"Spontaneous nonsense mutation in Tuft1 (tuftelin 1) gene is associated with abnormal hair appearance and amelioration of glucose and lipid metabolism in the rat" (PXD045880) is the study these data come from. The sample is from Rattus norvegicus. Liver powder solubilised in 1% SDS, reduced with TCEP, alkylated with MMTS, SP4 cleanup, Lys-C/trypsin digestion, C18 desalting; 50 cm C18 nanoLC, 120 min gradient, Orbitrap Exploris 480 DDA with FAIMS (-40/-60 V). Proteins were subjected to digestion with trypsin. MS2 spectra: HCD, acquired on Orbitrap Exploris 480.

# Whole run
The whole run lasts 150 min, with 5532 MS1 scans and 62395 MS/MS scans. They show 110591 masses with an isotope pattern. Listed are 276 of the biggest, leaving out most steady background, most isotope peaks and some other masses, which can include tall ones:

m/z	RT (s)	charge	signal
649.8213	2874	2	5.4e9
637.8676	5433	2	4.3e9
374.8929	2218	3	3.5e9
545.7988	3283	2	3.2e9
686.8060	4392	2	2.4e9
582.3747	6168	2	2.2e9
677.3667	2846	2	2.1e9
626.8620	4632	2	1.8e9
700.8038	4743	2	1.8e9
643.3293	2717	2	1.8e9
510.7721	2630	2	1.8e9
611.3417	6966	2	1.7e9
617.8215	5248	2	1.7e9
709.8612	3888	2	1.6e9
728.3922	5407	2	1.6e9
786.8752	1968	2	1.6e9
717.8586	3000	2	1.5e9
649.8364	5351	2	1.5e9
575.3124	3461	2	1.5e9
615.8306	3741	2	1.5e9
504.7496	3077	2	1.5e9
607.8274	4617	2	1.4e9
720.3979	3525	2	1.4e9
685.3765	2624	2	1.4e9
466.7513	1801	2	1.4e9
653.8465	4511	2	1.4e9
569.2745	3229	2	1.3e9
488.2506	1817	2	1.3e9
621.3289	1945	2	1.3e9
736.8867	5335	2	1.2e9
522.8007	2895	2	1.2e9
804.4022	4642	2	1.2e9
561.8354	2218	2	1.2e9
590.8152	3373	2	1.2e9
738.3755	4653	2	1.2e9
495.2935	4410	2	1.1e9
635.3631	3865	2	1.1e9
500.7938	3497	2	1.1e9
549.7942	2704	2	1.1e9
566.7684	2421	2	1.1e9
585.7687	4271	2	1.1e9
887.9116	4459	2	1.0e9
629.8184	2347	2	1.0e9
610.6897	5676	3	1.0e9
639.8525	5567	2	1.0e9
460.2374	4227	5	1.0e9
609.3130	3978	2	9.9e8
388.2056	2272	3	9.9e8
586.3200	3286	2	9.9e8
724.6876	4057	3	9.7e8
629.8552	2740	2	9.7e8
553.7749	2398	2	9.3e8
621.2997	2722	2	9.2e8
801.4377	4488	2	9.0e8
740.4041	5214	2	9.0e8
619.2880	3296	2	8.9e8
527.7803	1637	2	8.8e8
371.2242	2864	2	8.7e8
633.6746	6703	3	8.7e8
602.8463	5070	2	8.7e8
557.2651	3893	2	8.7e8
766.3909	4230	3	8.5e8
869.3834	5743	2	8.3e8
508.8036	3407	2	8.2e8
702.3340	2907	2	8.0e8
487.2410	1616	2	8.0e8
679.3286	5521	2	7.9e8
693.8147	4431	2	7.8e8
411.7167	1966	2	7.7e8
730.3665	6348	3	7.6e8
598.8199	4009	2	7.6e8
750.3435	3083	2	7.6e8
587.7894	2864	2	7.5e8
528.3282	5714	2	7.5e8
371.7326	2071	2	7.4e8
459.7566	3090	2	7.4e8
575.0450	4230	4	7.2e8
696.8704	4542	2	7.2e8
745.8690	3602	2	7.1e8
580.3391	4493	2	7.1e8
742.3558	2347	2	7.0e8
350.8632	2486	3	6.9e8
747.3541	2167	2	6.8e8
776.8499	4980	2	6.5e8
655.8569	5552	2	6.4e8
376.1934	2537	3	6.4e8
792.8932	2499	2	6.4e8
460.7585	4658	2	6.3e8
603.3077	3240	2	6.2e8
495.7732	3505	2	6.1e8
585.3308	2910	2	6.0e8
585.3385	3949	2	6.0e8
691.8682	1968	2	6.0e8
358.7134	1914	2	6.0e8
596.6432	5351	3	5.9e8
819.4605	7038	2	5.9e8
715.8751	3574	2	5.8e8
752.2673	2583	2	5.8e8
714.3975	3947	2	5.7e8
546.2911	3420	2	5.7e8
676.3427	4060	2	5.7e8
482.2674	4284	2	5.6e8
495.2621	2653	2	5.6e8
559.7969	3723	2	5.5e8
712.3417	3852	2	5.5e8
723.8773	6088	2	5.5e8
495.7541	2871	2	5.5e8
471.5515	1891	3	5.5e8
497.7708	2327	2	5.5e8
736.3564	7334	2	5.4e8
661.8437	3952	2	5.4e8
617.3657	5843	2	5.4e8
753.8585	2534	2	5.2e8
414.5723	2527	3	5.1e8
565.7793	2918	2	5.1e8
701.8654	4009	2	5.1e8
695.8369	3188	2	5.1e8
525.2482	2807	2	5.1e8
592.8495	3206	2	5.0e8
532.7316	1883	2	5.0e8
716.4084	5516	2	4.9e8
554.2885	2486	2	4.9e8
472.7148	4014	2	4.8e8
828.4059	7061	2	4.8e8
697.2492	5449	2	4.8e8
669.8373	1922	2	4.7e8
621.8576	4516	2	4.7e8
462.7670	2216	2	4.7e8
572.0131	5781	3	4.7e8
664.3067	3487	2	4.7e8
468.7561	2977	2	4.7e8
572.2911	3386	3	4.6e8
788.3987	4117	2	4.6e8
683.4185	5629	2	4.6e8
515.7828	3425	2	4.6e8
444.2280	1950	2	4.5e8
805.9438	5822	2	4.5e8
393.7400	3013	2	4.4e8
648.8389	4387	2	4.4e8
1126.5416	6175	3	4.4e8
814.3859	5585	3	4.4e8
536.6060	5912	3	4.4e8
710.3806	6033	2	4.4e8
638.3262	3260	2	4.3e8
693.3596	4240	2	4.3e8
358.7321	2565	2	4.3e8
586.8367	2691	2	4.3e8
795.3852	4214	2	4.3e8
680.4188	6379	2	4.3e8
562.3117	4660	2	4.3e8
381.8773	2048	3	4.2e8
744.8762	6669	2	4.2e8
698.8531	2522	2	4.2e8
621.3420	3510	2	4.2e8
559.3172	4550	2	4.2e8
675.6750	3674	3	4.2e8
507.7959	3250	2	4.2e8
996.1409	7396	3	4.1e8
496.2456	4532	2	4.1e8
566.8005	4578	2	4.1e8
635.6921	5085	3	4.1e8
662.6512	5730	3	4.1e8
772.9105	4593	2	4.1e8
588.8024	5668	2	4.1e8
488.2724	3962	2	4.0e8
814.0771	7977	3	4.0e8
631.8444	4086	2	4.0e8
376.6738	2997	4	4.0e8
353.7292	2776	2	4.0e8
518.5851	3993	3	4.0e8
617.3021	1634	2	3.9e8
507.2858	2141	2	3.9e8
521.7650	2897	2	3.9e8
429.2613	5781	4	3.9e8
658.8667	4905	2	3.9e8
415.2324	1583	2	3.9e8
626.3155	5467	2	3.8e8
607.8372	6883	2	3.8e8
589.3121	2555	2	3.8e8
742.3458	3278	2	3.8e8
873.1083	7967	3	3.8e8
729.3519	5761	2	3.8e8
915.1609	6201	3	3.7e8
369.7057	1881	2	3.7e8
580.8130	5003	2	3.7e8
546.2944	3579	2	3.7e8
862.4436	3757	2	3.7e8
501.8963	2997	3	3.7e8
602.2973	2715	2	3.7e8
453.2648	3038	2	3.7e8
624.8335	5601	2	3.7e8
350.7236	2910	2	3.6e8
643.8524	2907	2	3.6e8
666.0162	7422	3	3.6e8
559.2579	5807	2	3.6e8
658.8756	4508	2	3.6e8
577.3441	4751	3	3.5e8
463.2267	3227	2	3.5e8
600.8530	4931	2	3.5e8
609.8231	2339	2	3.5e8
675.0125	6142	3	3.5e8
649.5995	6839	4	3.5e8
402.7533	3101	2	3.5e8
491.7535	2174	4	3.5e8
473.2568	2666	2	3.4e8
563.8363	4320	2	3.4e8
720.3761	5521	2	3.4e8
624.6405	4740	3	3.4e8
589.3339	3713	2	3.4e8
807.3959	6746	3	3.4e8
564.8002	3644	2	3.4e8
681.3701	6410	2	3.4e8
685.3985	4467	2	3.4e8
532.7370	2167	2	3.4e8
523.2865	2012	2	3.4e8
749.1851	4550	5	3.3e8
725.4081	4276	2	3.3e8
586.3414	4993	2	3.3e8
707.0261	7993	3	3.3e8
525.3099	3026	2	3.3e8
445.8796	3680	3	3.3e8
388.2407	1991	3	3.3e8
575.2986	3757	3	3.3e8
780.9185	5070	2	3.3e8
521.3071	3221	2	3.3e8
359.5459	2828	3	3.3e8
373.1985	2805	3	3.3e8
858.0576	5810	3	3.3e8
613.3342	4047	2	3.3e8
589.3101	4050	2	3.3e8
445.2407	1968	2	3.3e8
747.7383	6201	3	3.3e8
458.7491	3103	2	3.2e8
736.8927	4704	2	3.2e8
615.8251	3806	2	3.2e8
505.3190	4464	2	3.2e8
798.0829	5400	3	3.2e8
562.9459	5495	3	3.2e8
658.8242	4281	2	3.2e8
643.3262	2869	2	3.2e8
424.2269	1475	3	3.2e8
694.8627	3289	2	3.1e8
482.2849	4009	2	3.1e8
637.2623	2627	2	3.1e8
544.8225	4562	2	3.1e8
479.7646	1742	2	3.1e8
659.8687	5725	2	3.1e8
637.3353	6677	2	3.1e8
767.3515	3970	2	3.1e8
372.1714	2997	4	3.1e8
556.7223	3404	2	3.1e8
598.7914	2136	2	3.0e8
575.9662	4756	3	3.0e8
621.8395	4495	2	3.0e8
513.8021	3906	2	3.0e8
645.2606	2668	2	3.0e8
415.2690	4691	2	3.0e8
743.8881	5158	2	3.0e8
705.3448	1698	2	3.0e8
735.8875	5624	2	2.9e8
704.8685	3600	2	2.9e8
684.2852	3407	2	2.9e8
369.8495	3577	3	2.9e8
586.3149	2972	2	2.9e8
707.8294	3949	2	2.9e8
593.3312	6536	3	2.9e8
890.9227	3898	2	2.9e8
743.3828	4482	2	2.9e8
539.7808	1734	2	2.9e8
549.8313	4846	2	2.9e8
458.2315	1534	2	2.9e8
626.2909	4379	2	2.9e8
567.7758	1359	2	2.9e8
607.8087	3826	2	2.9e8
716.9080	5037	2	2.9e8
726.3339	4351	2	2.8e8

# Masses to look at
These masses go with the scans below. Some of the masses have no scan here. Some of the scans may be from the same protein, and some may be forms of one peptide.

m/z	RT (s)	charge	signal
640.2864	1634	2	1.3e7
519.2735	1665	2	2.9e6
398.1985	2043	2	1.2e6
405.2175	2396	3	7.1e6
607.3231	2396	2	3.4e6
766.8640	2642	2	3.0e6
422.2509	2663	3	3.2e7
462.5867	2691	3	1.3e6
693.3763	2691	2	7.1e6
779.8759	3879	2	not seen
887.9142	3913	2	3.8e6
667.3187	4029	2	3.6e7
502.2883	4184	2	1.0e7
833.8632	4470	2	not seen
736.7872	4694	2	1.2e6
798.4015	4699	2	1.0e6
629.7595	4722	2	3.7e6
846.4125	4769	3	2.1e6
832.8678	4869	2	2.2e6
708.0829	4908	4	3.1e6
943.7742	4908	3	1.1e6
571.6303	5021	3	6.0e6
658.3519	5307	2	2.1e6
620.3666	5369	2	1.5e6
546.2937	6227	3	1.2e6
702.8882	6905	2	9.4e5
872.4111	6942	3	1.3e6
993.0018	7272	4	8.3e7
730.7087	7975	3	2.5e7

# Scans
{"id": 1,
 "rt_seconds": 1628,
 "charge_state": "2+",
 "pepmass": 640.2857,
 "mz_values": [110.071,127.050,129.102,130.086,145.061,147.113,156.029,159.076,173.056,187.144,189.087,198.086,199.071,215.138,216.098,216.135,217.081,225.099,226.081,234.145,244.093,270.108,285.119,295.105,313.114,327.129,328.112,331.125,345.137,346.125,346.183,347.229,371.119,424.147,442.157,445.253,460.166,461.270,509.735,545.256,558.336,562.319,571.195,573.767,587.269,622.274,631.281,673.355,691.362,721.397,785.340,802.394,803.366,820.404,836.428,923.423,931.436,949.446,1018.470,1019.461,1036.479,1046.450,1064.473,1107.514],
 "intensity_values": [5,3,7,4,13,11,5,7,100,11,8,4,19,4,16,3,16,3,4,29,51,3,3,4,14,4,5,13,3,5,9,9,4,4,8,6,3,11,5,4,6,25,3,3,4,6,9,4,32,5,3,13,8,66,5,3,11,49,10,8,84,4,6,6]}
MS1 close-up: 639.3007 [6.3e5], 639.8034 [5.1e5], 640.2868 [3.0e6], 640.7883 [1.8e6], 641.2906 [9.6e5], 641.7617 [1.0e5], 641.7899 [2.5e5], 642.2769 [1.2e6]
Identified fragments: y1 +K = 147.113; y2 +S = 234.145; y3 +L = 347.229; y4 +N = 461.270; y5 +T = 562.319; y6 +E = 691.362; y6²⁺ = 346.183; y7 +E = 820.404; y8 +E = 949.446; y9 +S = 1036.479; y10 +A = 1107.514; b2 +DG = 173.056; b3 +A = 244.093; b4 +S = 331.125; b5 +E = 460.166; y1-H2O = 129.102; y1-NH3 = 130.086; y2-H2O = 216.135; y6-H2O = 673.355; y7-H2O = 802.394; y8-H2O = 931.436; y9-H2O = 1018.470; y9-NH3 = 1019.461; y9-H2O²⁺ = 509.735; y10-H2O²⁺ = 545.256; y11-H2O²⁺ = 573.767; b3-H2O = 226.081; b4-H2O = 313.114; b5-H2O = 442.157; b6-H2O = 571.195; a2 = 145.061; a3 = 216.098; precursor-H2O²⁺ = 631.281; int(AS) = 159.076; int(SE-CO) = 189.087; int(SE-H2O) = 199.071; int(SE) = 217.081; int(SEE-H2O) = 328.112; int(SEE) = 346.125
Proposed peptide: DGASEEETNLSK
Reliability: 99%
From: Carboxylesterase 1D (Ces1d, P16303)

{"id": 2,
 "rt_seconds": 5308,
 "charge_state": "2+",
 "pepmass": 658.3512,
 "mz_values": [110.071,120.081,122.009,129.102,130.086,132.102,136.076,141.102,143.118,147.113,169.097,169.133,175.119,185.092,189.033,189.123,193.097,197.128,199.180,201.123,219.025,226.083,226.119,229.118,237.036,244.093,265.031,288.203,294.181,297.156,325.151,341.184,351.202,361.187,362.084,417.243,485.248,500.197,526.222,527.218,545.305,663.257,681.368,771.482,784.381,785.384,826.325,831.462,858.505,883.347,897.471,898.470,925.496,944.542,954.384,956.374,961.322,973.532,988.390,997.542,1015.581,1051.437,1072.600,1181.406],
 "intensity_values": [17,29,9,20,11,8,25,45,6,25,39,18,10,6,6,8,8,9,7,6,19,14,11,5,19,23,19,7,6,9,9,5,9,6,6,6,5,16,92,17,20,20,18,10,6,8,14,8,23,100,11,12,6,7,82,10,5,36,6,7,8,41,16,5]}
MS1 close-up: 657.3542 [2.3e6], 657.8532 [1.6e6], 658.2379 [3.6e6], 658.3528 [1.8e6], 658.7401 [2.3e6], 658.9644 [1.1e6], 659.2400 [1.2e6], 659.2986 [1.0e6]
Identified fragments: y1 +R = 175.119; y2 +L = 288.203; y3 +E = 417.243; y4 +Q = 545.305; y7 +SLI = 858.505; y8 +D = 973.532; y9 +V = 1072.600; b2 +EN = 244.093; b2-H2O = 226.083; b3-H2O = 325.151
Proposed peptide: ENVDSLIQELR
Reliability: 99%
From: Vacuolar protein sorting-associated protein 45 (Vps45, O08700)
Probable co-eluting peptide: C(+45.99)DPAGYYC(+45.99)GFK, 2+, precursor 658.24. Ions: y1 = 147.113; b2 = 265.031; y2 = 294.181; y3 = 351.202; b3 = 362.084; y4 = 500.197; y6 = 826.325; y7 = 883.347; y8 = 954.384; y9 = 1051.437

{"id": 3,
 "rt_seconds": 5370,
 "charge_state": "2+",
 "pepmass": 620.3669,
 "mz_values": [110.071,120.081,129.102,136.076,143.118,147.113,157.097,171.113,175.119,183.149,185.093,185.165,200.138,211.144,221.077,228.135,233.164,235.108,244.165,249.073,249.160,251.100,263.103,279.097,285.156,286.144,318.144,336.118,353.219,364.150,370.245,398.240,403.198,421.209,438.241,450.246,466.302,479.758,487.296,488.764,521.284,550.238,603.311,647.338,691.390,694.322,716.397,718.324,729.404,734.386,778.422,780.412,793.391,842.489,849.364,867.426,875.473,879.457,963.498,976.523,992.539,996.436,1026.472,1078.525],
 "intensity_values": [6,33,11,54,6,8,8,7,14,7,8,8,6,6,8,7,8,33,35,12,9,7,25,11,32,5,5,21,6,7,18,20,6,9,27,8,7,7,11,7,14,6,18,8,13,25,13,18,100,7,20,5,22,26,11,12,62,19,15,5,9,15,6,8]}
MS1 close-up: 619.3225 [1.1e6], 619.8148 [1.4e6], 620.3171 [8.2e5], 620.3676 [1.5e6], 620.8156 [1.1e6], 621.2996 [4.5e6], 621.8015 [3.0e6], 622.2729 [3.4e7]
Identified fragments: y1 +R = 175.119; y6 = 729.404; y7 +I = 842.489; b2 +IG = 171.113; b3 +N = 285.156; b4 +I = 398.240; a2 = 143.118; a4 = 370.245; imm. F = 120.081
Proposed peptide: IGNIIPFNVPR
Reliability: 99%
From: Cytochrome P450 2J3 (Cyp2j3, P51590)
Probable co-eluting peptide: YDGLVGMFDPK, 2+, precursor 621.30. Ions: y1 = 147.113; y2 = 244.165; b2 = 279.097; b3 = 336.118; y6 = 694.322; y7 = 793.391; y9 = 963.498; y10 = 1078.525

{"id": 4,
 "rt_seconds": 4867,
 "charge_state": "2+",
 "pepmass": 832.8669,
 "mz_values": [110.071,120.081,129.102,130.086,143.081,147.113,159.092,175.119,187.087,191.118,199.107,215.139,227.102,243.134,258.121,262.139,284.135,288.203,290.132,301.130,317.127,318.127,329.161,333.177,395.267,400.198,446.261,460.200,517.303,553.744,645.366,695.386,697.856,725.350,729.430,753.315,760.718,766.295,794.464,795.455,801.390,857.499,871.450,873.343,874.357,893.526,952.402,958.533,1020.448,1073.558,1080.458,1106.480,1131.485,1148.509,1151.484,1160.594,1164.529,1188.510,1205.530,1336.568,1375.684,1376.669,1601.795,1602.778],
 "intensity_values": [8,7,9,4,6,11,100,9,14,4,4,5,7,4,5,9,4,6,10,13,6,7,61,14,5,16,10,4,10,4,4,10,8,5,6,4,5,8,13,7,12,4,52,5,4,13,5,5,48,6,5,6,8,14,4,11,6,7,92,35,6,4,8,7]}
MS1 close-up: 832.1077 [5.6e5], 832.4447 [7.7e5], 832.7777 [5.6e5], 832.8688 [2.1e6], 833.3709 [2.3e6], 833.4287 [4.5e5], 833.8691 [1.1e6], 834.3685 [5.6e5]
Identified fragments: y1 +K = 147.113; y2 +D = 262.139; y3 +A = 333.177; y4 +L = 446.261; y5 +A = 517.303; y8 +PEQ = 871.450; y9 +C(+45.99) = 1020.448; y10 +Q = 1148.509; y11 +G = 1205.530; y12 +M = 1336.568; b2 +AA = 143.081; b3 +W = 329.161; b4 +M = 460.200; y1-H2O = 129.102; y1-NH3 = 130.086; y10-NH3 = 1131.485; y11-NH3 = 1188.510; y13-NH3²⁺ = 753.315; int(PE-CO) = 199.107; int(PE) = 227.102; int(WM-CO) = 290.132; int(MGQ) = 317.127; int(WM) = 318.127; imm. W = 159.092
Proposed peptide: AAWMGQC(+45.99)PEQALADK
Reliability: 99%
From: Dehydrogenase/reductase SDR family member 7-like (LOC120093108, M0R4N4)

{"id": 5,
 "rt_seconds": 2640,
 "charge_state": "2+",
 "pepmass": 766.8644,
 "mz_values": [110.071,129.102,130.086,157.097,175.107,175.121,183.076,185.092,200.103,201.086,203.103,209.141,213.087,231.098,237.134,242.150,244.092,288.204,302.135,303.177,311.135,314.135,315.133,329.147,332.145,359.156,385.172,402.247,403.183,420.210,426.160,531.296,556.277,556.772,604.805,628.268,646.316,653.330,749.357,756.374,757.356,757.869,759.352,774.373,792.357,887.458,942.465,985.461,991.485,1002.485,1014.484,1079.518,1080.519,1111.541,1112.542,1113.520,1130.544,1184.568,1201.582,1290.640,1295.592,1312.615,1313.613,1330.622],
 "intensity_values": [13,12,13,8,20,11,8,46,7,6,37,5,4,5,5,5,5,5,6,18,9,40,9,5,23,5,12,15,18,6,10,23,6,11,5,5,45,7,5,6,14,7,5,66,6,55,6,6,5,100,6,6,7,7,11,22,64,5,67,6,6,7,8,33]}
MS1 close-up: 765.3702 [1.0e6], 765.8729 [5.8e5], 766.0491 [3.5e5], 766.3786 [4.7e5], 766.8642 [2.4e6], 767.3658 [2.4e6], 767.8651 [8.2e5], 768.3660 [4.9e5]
Identified fragments: y1 +R = 175.121; y2 +Q = 303.177; y3 +V = 402.247; y5 +DE = 646.316; y6 +Q = 774.373; y7 +L = 887.458; y8 +D = 1002.485; y9 +Q = 1130.544; y10 +A = 1201.582; y11 +E = 1330.622; b2 +TT = 203.103; b3 +E = 332.145; b4 +A = 403.183; b7 +QDL = 759.352; y8-NH3 = 985.461; y9-H2O = 1112.542; y9-NH3 = 1113.520; y9-H2O²⁺ = 556.772; y11-H2O = 1312.615; b2-H2O = 185.092; b3-H2O = 314.135; b4-H2O = 385.172; a2 = 175.107; int(EA-H2O) = 183.076; int(AQ) = 200.103; int(EA) = 201.086; int(TE-H2O) = 213.087; int(TE) = 231.098; int(LQ) = 242.150; int(QD) = 244.092; int(TEA) = 302.135; int(EAQ-H2O) = 311.135; int(EAQ) = 329.147; y11-H2O M+1 = 1313.613
Proposed peptide: TTEAQDLQDEVQR
Reliability: 99%
From: Epidermal growth factor receptor pathway substrate 15 (Eps15, A0A8I5YC99)

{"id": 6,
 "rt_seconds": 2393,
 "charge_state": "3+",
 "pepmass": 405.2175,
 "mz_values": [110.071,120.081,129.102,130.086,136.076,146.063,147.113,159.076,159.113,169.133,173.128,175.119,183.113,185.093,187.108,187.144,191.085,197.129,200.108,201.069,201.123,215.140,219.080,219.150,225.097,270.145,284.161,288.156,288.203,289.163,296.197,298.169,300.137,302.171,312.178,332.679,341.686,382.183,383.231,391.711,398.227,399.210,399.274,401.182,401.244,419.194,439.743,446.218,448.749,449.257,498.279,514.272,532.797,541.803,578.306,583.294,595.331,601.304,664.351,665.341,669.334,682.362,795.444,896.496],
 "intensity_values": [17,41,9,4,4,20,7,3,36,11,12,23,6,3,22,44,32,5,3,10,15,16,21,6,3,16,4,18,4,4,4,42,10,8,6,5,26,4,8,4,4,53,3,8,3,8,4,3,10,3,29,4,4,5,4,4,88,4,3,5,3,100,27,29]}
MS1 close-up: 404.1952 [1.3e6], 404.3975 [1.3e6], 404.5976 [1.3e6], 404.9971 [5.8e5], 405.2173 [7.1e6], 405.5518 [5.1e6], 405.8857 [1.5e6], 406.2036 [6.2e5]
Identified fragments: y1 +R = 175.119; y2 +H = 312.178; y3 +S = 399.210; y3²⁺ = 200.108; y4 +V = 498.279; y5 +P = 595.331; y5²⁺ = 298.169; y6 +S = 682.362; y6²⁺ = 341.686; y7 +I = 795.444; y7²⁺ = 398.227; y8 +T = 896.496; y8²⁺ = 448.749; y10²⁺ +SV = 541.803; b2 +MS = 219.080; b4 +VT = 419.194; y3-NH3 = 382.183; y5-NH3 = 578.306; y5-H2O²⁺ = 289.163; y6-H2O = 664.351; y6-NH3 = 665.341; y6-H2O²⁺ = 332.679; y8-H2O²⁺ = 439.743; y10-H2O²⁺ = 532.797; b2-H2O = 201.069; b3-H2O = 300.137; b4-H2O = 401.182; b5-H2O = 514.272; b6-H2O = 601.304; a2 = 191.085; int(SV-CO) = 159.113; int(PV-CO) = 169.133; int(VT-CO) = 173.128; int(VT-H2O) = 183.113; int(SP) = 185.093; int(SV) = 187.108; int(TI-CO) = 187.144; int(PV) = 197.129; int(VT) = 201.123; int(TI) = 215.140; int(SH) = 225.097; int(SVT-H2O) = 270.145; int(SPV) = 284.161; int(SVT) = 288.156; int(TIS) = 302.171; imm. H = 110.071
Proposed peptide: MSVTISPVSHR
Reliability: 99%
From: Cytochrome P450 2J3 (Cyp2j3, P51590)

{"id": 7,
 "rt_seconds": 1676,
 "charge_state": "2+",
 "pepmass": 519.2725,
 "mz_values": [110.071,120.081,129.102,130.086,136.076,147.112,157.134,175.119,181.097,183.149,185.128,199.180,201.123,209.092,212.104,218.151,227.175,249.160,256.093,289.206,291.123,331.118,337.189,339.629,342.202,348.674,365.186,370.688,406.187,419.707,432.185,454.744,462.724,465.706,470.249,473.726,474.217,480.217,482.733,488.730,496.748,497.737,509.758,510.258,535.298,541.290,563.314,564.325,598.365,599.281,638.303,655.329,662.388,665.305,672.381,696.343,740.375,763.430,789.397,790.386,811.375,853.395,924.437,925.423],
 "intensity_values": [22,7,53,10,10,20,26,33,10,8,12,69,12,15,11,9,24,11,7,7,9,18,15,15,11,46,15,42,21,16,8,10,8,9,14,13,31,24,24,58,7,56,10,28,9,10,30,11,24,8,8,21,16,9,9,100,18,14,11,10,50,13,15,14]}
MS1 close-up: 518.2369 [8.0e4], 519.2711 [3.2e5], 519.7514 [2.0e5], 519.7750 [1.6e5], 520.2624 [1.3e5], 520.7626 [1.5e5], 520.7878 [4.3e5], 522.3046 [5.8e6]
Identified fragments: y1 +R = 175.119; y4 +SAH = 470.249; y5 +E = 599.281; y6 +P = 696.343; y6²⁺ = 348.674; y7 +D = 811.375; y7²⁺ = 406.187; y8²⁺ +L = 462.724; b2 +LL = 227.175; b3 +D = 342.202; b6 +PES = 655.329; a2 = 199.180; imm. H = 110.071
Proposed peptide: LLDPESAHR
Reliability: 99%
From: Dihydroorotate dehydrogenase (quinone), mitochondrial (Dhodh, Q63707)

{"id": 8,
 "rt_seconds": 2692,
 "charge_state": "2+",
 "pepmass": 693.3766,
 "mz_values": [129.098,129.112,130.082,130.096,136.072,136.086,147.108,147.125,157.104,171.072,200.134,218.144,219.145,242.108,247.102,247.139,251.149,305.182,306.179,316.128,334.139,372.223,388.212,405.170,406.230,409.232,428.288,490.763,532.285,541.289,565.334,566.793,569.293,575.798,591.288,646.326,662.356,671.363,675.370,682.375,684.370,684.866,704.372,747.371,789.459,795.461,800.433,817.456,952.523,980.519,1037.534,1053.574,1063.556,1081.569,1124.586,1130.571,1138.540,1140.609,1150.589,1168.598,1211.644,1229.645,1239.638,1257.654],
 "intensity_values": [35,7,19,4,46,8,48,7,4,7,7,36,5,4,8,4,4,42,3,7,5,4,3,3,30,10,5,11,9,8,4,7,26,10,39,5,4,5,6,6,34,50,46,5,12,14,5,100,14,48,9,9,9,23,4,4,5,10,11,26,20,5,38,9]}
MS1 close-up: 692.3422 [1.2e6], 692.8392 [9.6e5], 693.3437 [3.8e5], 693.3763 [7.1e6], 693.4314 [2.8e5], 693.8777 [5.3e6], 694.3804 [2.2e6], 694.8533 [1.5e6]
Identified fragments: y3 +SAK = 305.182; y4 +T = 406.230; y5 +Y = 569.293; y6 +I = 682.375; y7 +I = 795.461; y10 +YGD = 1130.571; y11 +V = 1229.645; b5 = 591.288; b6 +I = 704.372; b7 +I = 817.456; b7²⁺ = 409.232; b8 +Y = 980.519; b8²⁺ = 490.763; b9 +T = 1081.569; b9²⁺ = 541.289; b10 +S = 1168.598; b11 +A = 1239.638; b7-NH3 = 800.433; b9-H2O = 1063.556; b9-H2O²⁺ = 532.285; b10-H2O = 1150.589; b10-H2O²⁺ = 575.798; a1 = 129.112; a7 = 789.459; a8 = 952.523; a9 = 1053.574; a10 = 1140.609; a11 = 1211.644; precursor-H2O²⁺ = 684.370; precursor-NH3²⁺ = 684.866
Proposed peptide: RVYGDIIYTSAK
Reliability: 99%
From: Succinate-semialdehyde dehydrogenase, mitochondrial (Aldh5a1, P51650)

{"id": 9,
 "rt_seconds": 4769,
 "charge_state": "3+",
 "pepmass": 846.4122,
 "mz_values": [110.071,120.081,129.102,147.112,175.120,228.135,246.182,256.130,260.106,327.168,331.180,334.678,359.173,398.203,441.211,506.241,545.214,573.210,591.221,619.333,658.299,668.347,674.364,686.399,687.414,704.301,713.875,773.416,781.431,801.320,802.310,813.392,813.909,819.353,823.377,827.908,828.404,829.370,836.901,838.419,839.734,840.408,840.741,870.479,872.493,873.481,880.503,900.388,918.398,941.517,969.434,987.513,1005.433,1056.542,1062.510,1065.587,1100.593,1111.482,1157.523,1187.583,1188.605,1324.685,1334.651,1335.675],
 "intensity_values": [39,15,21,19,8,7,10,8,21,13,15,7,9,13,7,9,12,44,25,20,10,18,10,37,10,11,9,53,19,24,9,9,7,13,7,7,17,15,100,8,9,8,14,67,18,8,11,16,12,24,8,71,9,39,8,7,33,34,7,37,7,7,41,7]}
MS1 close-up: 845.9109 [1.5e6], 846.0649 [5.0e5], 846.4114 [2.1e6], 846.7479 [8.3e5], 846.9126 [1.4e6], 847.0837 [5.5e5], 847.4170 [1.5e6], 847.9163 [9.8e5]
Identified fragments: y1 +R = 175.120; y5 = 668.347; y5²⁺ = 334.678; y6 +I = 781.431; y7 +V = 880.503; y9 +NA = 1065.587; y12²⁺ +PYT = 713.875; b10 = 1111.482; b15²⁺ = 829.370; y14-H2O²⁺ = 813.909; precursor-H2O³⁺ = 840.408; precursor-NH3³⁺ = 840.741; imm. H = 110.071
Proposed peptide: (-17.03)-QPNLADRDSMPYTNAVIHEVQR
Reliability: 90%
From: Cytochrome P450 2J3 (Cyp2j3, P51590)
Probable co-eluting peptide: MGAVFMDAPVSGGVGAAR, 2+, precursor 846.92. Ions: b3 = 260.106; b4 = 359.173; b5 = 506.241; y8 = 674.364; y10 = 870.479; y11 = 941.517; y12 = 1056.542; y13 = 1187.583; y14 = 1334.651

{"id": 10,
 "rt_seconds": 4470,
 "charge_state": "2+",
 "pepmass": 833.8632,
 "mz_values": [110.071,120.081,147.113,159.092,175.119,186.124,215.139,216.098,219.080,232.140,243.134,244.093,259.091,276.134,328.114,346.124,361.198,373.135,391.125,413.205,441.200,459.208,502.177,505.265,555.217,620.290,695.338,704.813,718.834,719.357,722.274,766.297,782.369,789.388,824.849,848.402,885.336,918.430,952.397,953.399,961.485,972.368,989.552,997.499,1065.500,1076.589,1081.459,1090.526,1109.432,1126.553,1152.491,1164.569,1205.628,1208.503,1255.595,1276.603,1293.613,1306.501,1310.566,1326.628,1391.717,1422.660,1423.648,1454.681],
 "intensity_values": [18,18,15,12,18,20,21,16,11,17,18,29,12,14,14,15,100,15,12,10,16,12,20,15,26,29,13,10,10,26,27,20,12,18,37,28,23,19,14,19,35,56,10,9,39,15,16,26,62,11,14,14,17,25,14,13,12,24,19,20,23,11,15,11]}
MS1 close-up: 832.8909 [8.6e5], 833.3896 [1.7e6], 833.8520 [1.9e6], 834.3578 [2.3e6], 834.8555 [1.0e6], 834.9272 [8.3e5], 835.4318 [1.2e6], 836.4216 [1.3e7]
Identified fragments: y1 +R = 175.119; y2 +W = 361.198; y5 +PC(+45.99)D = 722.274; y6 +Y = 885.336; y7 +S = 972.368; y8 +H = 1109.432; y8²⁺ = 555.217; y9 +V = 1208.503; y11²⁺ +SI = 704.813; b2 +EE = 259.091; b3 +S = 346.124; b4 +I = 459.208; b6 +VH = 695.338; b7 +S = 782.369; b11 = 1306.501; b3-H2O = 328.114; b4-H2O = 441.200; precursor-H2O²⁺ = 824.849; imm. H = 110.071; imm. W = 159.092
Proposed peptide: EESIVHSYPC(+45.99)DWR
Reliability: 90%
From: Isoleucine--tRNA ligase, mitochondrial (Iars2, A0A0G2K261)
Probable co-eluting peptide: FQSVESGANNVVFIR, 2+, precursor 833.93. Ions: b2 = 276.134; y9 = 989.552; y10 = 1076.589; y11 = 1205.628; y13 = 1391.717

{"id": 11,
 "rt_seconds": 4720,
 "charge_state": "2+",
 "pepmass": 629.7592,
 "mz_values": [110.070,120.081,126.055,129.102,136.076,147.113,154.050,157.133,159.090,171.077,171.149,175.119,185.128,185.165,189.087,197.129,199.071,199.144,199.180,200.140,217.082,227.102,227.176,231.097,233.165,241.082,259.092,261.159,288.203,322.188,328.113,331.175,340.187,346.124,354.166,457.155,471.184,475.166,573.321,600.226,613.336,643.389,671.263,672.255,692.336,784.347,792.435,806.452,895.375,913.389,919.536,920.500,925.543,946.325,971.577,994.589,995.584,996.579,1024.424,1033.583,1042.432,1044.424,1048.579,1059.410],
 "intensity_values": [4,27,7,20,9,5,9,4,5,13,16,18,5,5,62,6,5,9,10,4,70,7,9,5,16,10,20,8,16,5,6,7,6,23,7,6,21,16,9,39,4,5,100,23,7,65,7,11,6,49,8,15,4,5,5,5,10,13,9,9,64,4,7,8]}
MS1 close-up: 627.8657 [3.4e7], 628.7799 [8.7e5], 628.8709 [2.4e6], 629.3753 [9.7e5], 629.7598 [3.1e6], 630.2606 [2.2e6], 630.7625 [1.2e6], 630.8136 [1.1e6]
Identified fragments: y1 +R = 175.119; y2 +F = 322.188; y3 +C(+45.99) = 471.184; y4 +E = 600.226; y5 +A = 671.263; y6 +L = 784.347; y7 +E = 913.389; y8 +E = 1042.432; b2 +SE = 217.082; b3 +E = 346.124; b4 +E = 475.166; y7-H2O = 895.375; y8-H2O = 1024.424; b2-H2O = 199.071; b3-H2O = 328.113; b4-H2O = 457.155; a2 = 189.087; int(LA-CO) = 157.133; int(LA) = 185.128; int(EE-CO) = 231.097; int(EE-H2O) = 241.082; int(EE) = 259.092; imm. F = 120.081
Proposed peptide: SEEELAEC(+45.99)FR
Reliability: 99%
From: Troponin C, skeletal muscle (Tnnc2, Q304F3)
Probable co-eluting peptide: LPEIYVQLQR, 2+, precursor 629.86. Ions: b3 = 340.187; y5 = 643.389; y6 = 806.452; y7 = 919.536; y8 = 1048.579

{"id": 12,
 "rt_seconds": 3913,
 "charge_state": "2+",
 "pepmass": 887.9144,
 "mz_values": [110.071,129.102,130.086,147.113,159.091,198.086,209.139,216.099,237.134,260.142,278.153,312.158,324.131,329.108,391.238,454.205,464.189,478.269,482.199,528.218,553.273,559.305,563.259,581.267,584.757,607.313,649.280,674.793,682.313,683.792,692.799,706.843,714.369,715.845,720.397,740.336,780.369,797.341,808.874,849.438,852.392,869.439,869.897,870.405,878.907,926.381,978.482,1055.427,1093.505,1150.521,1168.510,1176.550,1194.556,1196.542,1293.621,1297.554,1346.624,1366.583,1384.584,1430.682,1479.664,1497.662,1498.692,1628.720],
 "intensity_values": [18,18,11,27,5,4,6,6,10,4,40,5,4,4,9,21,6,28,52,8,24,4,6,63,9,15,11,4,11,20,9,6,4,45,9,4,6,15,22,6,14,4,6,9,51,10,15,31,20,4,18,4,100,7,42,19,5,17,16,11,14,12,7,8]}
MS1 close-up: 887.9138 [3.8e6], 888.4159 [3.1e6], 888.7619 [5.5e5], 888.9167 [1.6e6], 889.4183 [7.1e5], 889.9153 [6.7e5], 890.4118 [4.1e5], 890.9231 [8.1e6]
Identified fragments: y1 +K = 147.113; y2 +M = 278.153; y3 +L = 391.238; y4 +S = 478.269; y5 +E = 607.313; y6 +I = 720.397; y7 +E = 849.438; y8 +E = 978.482; y9 +D = 1093.505; y10 +T = 1194.556; y11 +V = 1293.621; y12 +H = 1430.682; y12²⁺ = 715.845; y13²⁺ +E = 780.369; y14²⁺ +G = 808.874; y15²⁺ +S = 852.392; b3 +ASG = 216.099; b5 +EH = 482.199; b6 +V = 581.267; b7 +T = 682.313; b8 +D = 797.341; b9 +E = 926.381; b10 +E = 1055.427; b10²⁺ = 528.218; b11 +I = 1168.510; b11²⁺ = 584.757; b12 +E = 1297.554; b12²⁺ = 649.280; b13 +S = 1384.584; b13²⁺ = 692.799; b14 +L = 1497.662; b15 +M = 1628.720; y1-H2O = 129.102; y1-NH3 = 130.086; y2-H2O = 260.142; y10-H2O = 1176.550; y12-H2O²⁺ = 706.843; b3-H2O = 198.086; b5-H2O = 464.189; b6-H2O = 563.259; b13-H2O = 1366.583; b13-H2O²⁺ = 683.792; b14-H2O = 1479.664; b14-H2O²⁺ = 740.336; a5 = 454.205; a6 = 553.273; precursor-H2O²⁺ = 878.907; int(HV-CO) = 209.139; int(HV) = 237.134; int(GEH) = 324.131; imm. H = 110.071
Proposed peptide: ASGEHVTDEEIESLMK
Reliability: 99%
From: Troponin C, skeletal muscle (Tnnc2, Q304F3)

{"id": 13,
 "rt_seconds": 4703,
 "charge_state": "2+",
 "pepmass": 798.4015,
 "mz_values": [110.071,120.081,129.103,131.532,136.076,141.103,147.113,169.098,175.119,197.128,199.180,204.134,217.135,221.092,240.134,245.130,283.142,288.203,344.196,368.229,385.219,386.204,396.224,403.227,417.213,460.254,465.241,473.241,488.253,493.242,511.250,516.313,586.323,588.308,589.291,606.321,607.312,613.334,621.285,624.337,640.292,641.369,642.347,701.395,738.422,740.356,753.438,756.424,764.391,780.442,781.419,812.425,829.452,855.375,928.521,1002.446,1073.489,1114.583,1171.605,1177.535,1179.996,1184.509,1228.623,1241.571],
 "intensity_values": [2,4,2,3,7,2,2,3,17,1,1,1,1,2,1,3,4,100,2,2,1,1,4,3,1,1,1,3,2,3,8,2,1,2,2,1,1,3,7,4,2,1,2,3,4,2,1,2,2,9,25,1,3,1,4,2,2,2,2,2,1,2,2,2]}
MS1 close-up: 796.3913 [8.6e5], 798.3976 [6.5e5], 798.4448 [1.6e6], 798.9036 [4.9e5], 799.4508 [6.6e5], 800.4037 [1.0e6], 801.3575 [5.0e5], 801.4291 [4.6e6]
Identified fragments: y1 +K = 147.113; y2 +G = 204.134; y4 +QQ = 460.254; y5 +Q = 588.308; y6 +L = 701.395; y7 +Q = 829.452; y8 +V = 928.521; y1-H2O = 129.103; y7-NH3 = 812.425; imm. F = 120.081; imm. Y = 136.076
Proposed peptide: FGYGGWVQLQQQGK
Reliability: 90%
From: 2-amino-3-carboxymuconate-6-semialdehyde decarboxylase (Acmsd, Q8R5M5)

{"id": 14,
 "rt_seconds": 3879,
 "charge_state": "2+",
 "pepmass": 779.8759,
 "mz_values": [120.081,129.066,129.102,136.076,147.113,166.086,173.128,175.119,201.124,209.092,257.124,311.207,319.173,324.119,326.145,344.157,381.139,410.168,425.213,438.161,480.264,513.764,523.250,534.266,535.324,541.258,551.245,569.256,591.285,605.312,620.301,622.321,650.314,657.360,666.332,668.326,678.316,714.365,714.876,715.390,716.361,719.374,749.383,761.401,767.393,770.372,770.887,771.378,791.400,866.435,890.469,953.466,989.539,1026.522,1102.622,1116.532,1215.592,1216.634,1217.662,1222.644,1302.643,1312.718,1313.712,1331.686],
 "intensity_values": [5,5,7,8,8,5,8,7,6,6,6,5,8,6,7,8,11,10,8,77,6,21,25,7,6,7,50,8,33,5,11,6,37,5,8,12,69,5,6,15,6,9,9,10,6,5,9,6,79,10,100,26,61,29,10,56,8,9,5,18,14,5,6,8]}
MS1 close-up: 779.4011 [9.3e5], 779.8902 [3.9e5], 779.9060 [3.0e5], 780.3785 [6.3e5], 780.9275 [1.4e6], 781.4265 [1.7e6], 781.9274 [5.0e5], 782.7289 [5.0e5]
Identified fragments: y1 +R = 175.119; y3 +GS = 319.173; y6 +ATE = 620.301; y7 +V = 719.374; y8 +F = 866.435; y9 +S = 953.466; y10 +Y = 1116.532; y11 +V = 1215.592; y12 +S = 1302.643; b2 +AG = 129.066; b3 +Q = 257.124; b4 +S = 344.157; b4-H2O = 326.145; b5-H2O = 425.213; imm. F = 120.081; imm. Y = 136.076
Proposed peptide: AGQSVYSFVATEGSR
Reliability: 99%
From: RNA helicase (Dhx58, D3ZD46)
Probable co-eluting peptide: EPDGGLVVLSGGGTSGR, 2+, precursor 779.40. Ions: y6 = 534.266; b6 = 569.256; y7 = 591.285; b7 = 668.326; y8 = 678.316; b8 = 767.393; y9 = 791.400; y10 = 890.469; y11 = 989.539; y12 = 1102.622; y15 = 1331.686

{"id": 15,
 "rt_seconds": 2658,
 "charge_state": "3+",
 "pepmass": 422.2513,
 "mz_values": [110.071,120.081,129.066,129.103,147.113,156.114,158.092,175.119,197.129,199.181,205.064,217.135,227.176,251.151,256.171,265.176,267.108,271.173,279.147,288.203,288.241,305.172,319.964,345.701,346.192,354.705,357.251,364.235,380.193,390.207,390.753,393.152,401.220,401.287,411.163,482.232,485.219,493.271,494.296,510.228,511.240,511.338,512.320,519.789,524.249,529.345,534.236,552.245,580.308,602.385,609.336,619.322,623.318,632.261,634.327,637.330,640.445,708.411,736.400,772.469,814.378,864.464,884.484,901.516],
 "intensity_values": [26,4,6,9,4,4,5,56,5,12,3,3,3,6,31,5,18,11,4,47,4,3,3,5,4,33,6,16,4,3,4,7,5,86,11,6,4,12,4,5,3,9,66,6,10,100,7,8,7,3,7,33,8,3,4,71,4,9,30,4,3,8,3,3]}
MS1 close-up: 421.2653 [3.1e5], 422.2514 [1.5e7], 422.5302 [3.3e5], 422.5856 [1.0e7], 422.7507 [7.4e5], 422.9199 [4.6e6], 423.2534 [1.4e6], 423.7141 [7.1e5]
Identified fragments: y1 +R = 175.119; y2 +L = 288.203; y3 +I = 401.287; y4 +Q = 529.345; y4²⁺ = 265.176; y7 +SGV = 772.469; y8 +E = 901.516; y9²⁺ +H = 519.789; b2 +II = 227.176; b3 +H = 364.235; b5 +ES = 580.308; b6 +G = 637.330; b7 +V = 736.400; b8 +Q = 864.464; y1-NH3 = 158.092; y2-NH3 = 271.173; y4-H2O = 511.338; y4-NH3 = 512.320; y8-NH3 = 884.484; b6-H2O = 619.322; a2 = 199.181; a6 = 609.336; int(IH) = 251.151; int(HE) = 267.108; int(IHE) = 380.193; int(HESG) = 411.163; imm. H = 110.071
Proposed peptide: IIHESGVQILR
Reliability: 99%
From: Aspartate dehydrogenase domain-containing protein (Aspdh, Q5I0J9)

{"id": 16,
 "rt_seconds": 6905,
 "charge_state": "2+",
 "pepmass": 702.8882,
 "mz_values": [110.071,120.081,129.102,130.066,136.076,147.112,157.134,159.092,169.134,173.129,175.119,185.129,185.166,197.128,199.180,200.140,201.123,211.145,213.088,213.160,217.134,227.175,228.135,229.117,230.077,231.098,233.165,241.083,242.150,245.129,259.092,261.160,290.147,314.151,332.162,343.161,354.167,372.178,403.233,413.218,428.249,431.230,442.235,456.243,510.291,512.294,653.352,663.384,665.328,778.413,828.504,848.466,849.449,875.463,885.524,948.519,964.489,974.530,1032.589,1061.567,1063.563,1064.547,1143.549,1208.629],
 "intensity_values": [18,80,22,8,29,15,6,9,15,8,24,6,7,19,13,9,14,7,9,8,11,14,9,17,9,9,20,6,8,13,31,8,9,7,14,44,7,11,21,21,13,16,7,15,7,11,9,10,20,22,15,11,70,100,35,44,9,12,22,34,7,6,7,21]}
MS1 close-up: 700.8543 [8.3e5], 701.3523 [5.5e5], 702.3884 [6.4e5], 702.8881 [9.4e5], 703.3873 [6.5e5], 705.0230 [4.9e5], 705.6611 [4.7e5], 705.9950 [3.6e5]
Identified fragments: y1 +R = 175.119; y5 = 663.384; y6 +D = 778.413; y7 +P = 875.463; y8 +V = 974.530; y9 +S = 1061.567; y10 +F = 1208.629; y11²⁺ +P = 653.352; b2 +VP = 197.128; b4 +FS = 431.230; b4-H2O = 413.218; b5-H2O = 512.294; a2 = 169.134; a4 = 403.233; int(PFS-H2O) = 314.151; int(PFS) = 332.162; imm. F = 120.081
Proposed peptide: VPFSVPDFDILR
Reliability: 90%
From: RNA helicase (Dhx58, D3ZD46)

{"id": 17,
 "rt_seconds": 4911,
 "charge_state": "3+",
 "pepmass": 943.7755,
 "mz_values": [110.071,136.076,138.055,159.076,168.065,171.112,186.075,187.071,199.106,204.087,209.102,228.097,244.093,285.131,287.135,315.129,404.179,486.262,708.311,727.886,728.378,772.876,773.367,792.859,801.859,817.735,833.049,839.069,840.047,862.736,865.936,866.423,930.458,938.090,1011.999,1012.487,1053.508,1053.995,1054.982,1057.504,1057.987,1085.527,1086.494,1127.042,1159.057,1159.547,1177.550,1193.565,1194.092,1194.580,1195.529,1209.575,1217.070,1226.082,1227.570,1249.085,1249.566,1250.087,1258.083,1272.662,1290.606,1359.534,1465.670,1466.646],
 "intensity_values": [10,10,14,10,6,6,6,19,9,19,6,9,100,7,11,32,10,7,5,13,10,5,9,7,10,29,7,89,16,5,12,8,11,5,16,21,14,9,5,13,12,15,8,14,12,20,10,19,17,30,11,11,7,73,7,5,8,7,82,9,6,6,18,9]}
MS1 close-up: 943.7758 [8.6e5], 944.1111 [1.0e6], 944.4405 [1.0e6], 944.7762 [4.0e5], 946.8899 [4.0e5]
Identified fragments: y12²⁺ = 727.886; y14²⁺ +FE = 865.936; y15²⁺ +E = 930.458; y16²⁺ +Y = 1011.999; y17²⁺ +M(+15.99) = 1085.527; y18²⁺ +F = 1159.057; y19²⁺ +T = 1209.575; y20²⁺ +P = 1258.083; b2 +DA = 187.071; b3 +G = 244.093; b4 +A = 315.129; y17-CH4SO²⁺ = 1053.508; y18-CH4SO²⁺ = 1127.042; y20-H2O²⁺ = 1249.085; y20-NH3²⁺ = 1249.566; a2 = 159.076; a4 = 287.135; precursor-NH3³⁺ = 938.090; imm. Y = 136.076
Proposed peptide: DAGAPTFM(+15.99)YEFEYRPSFVSAM(+15.99)RPK
Reliability: 90%
From: Carboxylesterase 1D (Ces1d, P16303)

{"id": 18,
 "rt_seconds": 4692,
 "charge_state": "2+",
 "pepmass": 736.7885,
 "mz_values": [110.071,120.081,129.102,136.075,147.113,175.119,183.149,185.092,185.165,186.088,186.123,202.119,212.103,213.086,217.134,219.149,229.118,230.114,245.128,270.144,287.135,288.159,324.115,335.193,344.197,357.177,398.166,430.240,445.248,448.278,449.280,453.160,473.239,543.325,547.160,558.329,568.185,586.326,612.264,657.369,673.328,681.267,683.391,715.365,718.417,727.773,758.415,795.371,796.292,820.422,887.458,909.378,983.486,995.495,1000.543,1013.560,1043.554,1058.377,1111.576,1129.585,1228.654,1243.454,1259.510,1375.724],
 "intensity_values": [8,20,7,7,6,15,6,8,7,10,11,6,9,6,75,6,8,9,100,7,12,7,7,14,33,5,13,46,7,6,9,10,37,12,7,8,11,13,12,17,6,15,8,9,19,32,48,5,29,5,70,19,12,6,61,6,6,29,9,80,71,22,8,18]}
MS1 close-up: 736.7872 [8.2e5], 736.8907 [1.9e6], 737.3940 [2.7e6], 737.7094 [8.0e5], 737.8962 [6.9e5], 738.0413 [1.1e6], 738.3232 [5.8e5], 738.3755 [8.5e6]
Identified fragments: y1 +R = 175.119; y2 +C(+45.99) = 324.115; y3 +E = 453.160; y4 +D = 568.185; y5 +I = 681.267; y6 +D = 796.292; y7 +L = 909.378; y8 +C(+45.99) = 1058.377; y10 +GQ = 1243.454; b2 +QT = 230.114; b3 +G = 287.135; b2-H2O = 212.103; b2-NH3 = 213.086; b4-NH3 = 398.166; b5-NH3 = 547.160; a2 = 202.119; precursor-H2O²⁺ = 727.773
Proposed peptide: QTGQC(+45.99)LDIDEC(+45.99)R
Reliability: 99%
From: Fibulin-5 (Fbln5, Q9WVH8)

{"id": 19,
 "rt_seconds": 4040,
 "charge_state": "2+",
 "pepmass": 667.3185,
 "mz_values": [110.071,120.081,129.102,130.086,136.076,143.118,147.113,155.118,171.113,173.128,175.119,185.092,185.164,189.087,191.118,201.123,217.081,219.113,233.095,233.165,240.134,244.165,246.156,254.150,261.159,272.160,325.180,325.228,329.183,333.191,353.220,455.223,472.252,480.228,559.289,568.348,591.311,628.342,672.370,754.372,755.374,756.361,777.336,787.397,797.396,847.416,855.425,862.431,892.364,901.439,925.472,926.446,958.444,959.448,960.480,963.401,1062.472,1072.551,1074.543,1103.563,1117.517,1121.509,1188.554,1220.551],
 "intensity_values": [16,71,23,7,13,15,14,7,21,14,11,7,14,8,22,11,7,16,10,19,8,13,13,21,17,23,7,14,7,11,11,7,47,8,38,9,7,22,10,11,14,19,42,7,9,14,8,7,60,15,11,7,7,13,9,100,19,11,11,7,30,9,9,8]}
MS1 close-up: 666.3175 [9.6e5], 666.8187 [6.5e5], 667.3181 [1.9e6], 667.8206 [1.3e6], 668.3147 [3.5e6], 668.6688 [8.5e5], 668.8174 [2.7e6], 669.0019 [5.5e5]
Identified fragments: y1 +R = 175.119; y2 +A = 246.156; y4 +PE = 472.252; y6 +GV = 628.342; y7 +C(+45.99) = 777.336; y8 +D = 892.364; y9 +A = 963.401; y10 +V = 1062.472; b2 +LG = 171.113; b3 +T = 272.160; y4-NH3 = 455.223; b3-H2O = 254.150; b4-H2O = 353.220; a2 = 143.118; a3 = 244.165; int(TV-CO) = 173.128; int(TV) = 201.123; int(GTVA) = 329.183
Proposed peptide: LGTVADC(+45.99)GVPEAR
Reliability: 99%
From: Succinate-semialdehyde dehydrogenase, mitochondrial (Aldh5a1, P51650)

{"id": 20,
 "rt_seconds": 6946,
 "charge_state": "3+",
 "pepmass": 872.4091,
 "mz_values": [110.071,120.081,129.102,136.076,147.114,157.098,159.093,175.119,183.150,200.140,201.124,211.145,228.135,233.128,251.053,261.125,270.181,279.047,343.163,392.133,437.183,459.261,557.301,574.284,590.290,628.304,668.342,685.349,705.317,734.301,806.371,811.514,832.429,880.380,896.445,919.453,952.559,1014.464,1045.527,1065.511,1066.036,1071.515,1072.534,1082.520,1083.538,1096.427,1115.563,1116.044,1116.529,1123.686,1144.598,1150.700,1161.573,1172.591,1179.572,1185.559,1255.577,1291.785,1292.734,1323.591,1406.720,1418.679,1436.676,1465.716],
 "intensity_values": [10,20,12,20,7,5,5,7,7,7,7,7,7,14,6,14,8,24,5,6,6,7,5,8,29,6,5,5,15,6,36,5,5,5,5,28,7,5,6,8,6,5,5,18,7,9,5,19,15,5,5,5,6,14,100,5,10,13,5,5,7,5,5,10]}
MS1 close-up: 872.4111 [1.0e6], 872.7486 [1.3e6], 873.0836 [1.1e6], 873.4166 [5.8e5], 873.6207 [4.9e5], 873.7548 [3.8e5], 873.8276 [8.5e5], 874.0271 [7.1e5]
Identified fragments: y1 +K = 147.114; y5 = 459.261; y6 +D = 574.284; y7 +M = 705.317; y8 +T = 806.371; y9 +L = 919.453; y10 +Y = 1082.520; y11 +P = 1179.572; y11²⁺ = 590.290; b2 +C(+45.99)E = 279.047; b3 +L = 392.133; b10 = 1096.427; y1-H2O = 129.102; y11-H2O = 1161.573; a2 = 251.053; int(LP-CO) = 183.150; int(VQ-CO) = 200.140; int(LS) = 201.124; int(LP) = 211.145; int(VQ) = 228.135; int(PY-CO) = 233.128; int(PY) = 261.125; int(DIN) = 343.163; imm. Y = 136.076
Proposed peptide: C(+45.99)ELSSSVQTDINLPYLTMDASGPK
Reliability: 99%
From: Stress-70 protein, mitochondrial (Hspa9, P48721)

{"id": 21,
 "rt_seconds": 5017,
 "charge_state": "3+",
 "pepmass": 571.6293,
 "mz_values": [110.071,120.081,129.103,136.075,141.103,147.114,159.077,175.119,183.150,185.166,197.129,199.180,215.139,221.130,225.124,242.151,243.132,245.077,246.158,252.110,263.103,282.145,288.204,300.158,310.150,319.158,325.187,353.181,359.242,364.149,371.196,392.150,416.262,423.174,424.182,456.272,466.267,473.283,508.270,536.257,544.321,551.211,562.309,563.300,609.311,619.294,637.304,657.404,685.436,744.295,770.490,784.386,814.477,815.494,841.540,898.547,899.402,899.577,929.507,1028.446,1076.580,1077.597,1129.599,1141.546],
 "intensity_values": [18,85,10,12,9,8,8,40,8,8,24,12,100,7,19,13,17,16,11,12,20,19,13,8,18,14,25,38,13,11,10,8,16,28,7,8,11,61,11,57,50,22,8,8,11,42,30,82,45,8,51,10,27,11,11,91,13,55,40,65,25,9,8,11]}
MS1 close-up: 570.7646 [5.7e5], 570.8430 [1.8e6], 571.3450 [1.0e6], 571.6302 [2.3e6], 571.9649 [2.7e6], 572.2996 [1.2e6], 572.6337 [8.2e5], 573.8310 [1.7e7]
Identified fragments: y1 +R = 175.119; y2 +A = 246.158; y3 +I = 359.242; y4 +N = 473.283; y6 +IV = 685.436; y7 +E = 814.477; y8 +D = 929.507; y9 +F = 1076.580; b2 +HN = 252.110; b4 +GN = 423.174; b5 +I = 536.257; b6 +T = 637.304; b6²⁺ = 319.158; b7 +F = 784.386; b8 +D = 899.402; b9 +E = 1028.446; b10 +I = 1141.546; b6-H2O = 619.294; b6-H2O²⁺ = 310.150; a6 = 609.311; int(IT-H2O) = 197.129; int(IT) = 215.139; int(DE) = 245.077; int(FD) = 263.103; int(TFD) = 364.149; imm. H = 110.071; imm. F = 120.081
Proposed peptide: HNGNITFDEIVNIAR
Reliability: 99%
From: Large ribosomal subunit protein uL11 (Rpl12, P23358)
Probable co-eluting peptide: EIGALLQQLR, 2+, precursor 570.84. Ions: b2 = 243.132; y2 = 288.204; b3 = 300.158; b4 = 371.196; y3 = 416.262; y4 = 544.321; y5 = 657.404; y6 = 770.490; y8 = 898.547

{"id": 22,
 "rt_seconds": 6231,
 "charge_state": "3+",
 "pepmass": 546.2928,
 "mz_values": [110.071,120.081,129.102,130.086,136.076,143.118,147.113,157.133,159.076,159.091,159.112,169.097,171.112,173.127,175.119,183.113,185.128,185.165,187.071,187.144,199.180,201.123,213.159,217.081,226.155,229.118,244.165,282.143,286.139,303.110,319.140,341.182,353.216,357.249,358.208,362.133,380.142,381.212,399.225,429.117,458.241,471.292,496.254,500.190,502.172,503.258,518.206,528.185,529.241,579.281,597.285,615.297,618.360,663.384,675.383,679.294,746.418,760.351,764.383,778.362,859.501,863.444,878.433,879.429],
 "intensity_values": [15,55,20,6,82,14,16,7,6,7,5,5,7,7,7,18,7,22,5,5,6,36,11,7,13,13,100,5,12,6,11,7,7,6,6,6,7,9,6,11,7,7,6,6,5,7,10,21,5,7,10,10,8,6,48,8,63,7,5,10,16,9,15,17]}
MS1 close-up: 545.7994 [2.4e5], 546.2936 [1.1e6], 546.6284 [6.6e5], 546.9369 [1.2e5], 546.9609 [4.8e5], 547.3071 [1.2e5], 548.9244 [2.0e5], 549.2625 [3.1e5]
Identified fragments: y1 +K = 147.113; y2 +P = 244.165; y3 +L = 357.249; y4 +N = 471.292; y5 +F = 618.360; y6 +G = 675.383; y7 +A = 746.418; y8 +L = 859.501; b2 +EV = 229.118; b4 +AV = 399.225; b6 +DT = 615.297; b7 +Y = 778.362; y1-H2O = 129.102; y1-NH3 = 130.086; y2-H2O = 226.155; b3-H2O = 282.143; b4-H2O = 381.212; b6-H2O = 597.285; b7-H2O = 760.351; a2 = 201.123; int(VA-CO) = 143.118; int(LA-CO) = 157.133; int(VA) = 171.112; int(LA) = 185.128; int(DT) = 217.081; int(AVD) = 286.139; int(GFN) = 319.140; int(DTY-H2O) = 362.133; int(DTY) = 380.142; imm. F = 120.081; imm. Y = 136.076
Proposed peptide: EVAVDTYLAGFNLPK
Reliability: 99%
From: Cytochrome P450 2J3 (Cyp2j3, P51590)

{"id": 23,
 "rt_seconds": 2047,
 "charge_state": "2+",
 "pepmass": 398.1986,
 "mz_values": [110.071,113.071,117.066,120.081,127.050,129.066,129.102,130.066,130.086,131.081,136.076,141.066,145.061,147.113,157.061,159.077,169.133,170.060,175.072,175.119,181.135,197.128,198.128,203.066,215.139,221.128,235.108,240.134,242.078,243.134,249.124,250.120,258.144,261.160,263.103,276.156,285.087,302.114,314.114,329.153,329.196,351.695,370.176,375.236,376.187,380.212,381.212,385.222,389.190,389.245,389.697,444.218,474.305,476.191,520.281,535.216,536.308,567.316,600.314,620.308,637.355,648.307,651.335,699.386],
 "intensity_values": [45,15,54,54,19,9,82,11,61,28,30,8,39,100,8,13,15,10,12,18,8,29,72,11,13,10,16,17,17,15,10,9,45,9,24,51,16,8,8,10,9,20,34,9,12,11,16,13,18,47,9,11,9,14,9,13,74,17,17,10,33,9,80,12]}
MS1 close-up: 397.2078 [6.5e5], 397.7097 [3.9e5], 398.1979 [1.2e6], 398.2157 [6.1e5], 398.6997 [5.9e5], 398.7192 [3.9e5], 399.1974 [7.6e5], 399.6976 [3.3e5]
Identified fragments: y1 +K = 147.113; y2 +E = 276.156; y4 +FL = 536.308; y5 +D = 651.335; b2 +GS = 145.061; y1-H2O = 129.102; y1-NH3 = 130.086; y2-H2O = 258.144; b2-H2O = 127.050; b3-H2O = 242.078; a2 = 117.066; precursor-H2O²⁺ = 389.190; int(SD-CO) = 175.072; int(SD) = 203.066; int(LE-CO) = 215.139; int(DF-CO) = 235.108; int(LE) = 243.134; int(FL) = 261.160; int(DF) = 263.103; int(DFL) = 376.187; imm. F = 120.081
Proposed peptide: GSDFLEK
Reliability: 98%
From: Acyl-coenzyme A diphosphatase NUDT19 (Nudt19, Q6AYD9)

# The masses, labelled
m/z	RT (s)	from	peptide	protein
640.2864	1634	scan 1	DGASEEETNLSK	Ces1d
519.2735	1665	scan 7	LLDPESAHR	Dhodh
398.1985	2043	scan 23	GSDFLEK	Nudt19
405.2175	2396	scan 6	MSVTISPVSHR	Cyp2j3
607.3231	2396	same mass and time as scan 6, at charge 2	MSVTISPVSHR	Cyp2j3
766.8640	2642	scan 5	TTEAQDLQDEVQR	Eps15
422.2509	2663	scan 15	IIHESGVQILR	Aspdh
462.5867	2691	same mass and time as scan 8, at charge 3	RVYGDIIYTSAK	Aldh5a1
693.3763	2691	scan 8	RVYGDIIYTSAK	Aldh5a1
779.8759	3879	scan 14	AGQSVYSFVATEGSR	Dhx58
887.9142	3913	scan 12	ASGEHVTDEEIESLMK	Tnnc2
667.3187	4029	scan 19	LGTVADC(+45.99)GVPEAR	Aldh5a1
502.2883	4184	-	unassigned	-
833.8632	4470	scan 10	EESIVHSYPC(+45.99)DWR	Iars2
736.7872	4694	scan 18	QTGQC(+45.99)LDIDEC(+45.99)R	Fbln5
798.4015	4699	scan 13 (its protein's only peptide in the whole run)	FGYGGWVQLQQQGK	Acmsd (rests on one peptide)
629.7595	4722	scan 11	SEEELAEC(+45.99)FR	Tnnc2
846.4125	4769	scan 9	(-17.03)-QPNLADRDSMPYTNAVIHEVQR	Cyp2j3
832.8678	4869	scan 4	AAWMGQC(+45.99)PEQALADK	Dehydrogenase/reductase SDR family member 7-like (M0R4N4)
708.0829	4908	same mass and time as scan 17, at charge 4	DAGAPTFM(+15.99)YEFEYRPSFVSAM(+15.99)RPK	Ces1d
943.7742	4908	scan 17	DAGAPTFM(+15.99)YEFEYRPSFVSAM(+15.99)RPK	Ces1d
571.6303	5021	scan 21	HNGNITFDEIVNIAR	Rpl12
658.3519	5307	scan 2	ENVDSLIQELR	Vps45
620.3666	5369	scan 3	IGNIIPFNVPR	Cyp2j3
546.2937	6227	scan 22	EVAVDTYLAGFNLPK	Cyp2j3
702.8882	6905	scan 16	VPFSVPDFDILR	Dhx58
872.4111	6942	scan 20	C(+45.99)ELSSSVQTDINLPYLTMDASGPK	Hspa9
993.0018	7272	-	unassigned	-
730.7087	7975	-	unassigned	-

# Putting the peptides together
- Scans 1 and 17: 2 peptides of Carboxylesterase 1D (Ces1d, P16303). These scans cover residues 437-460 and 481-492 of its 565 residues.
- Scans 3, 6, 9 and 22: 4 peptides of Cytochrome P450 2J3 (Cyp2j3, P51590). These scans cover residues 350-397 and 485-495 of its 502 residues.
- Scans 8 and 19: 2 peptides of Succinate-semialdehyde dehydrogenase, mitochondrial (Aldh5a1, P51650). These scans cover residues 75-87 and 161-172 of its 523 residues.
- Scans 11 and 12: 2 peptides of Troponin C, skeletal muscle (Tnnc2, Q304F3). These scans cover residues 92-101 and 122-137 of its 160 residues.
- Scans 14 and 16: 2 peptides of RNA helicase (Dhx58, D3ZD46). These scans cover residues 474-488 and 655-666 of its 678 residues.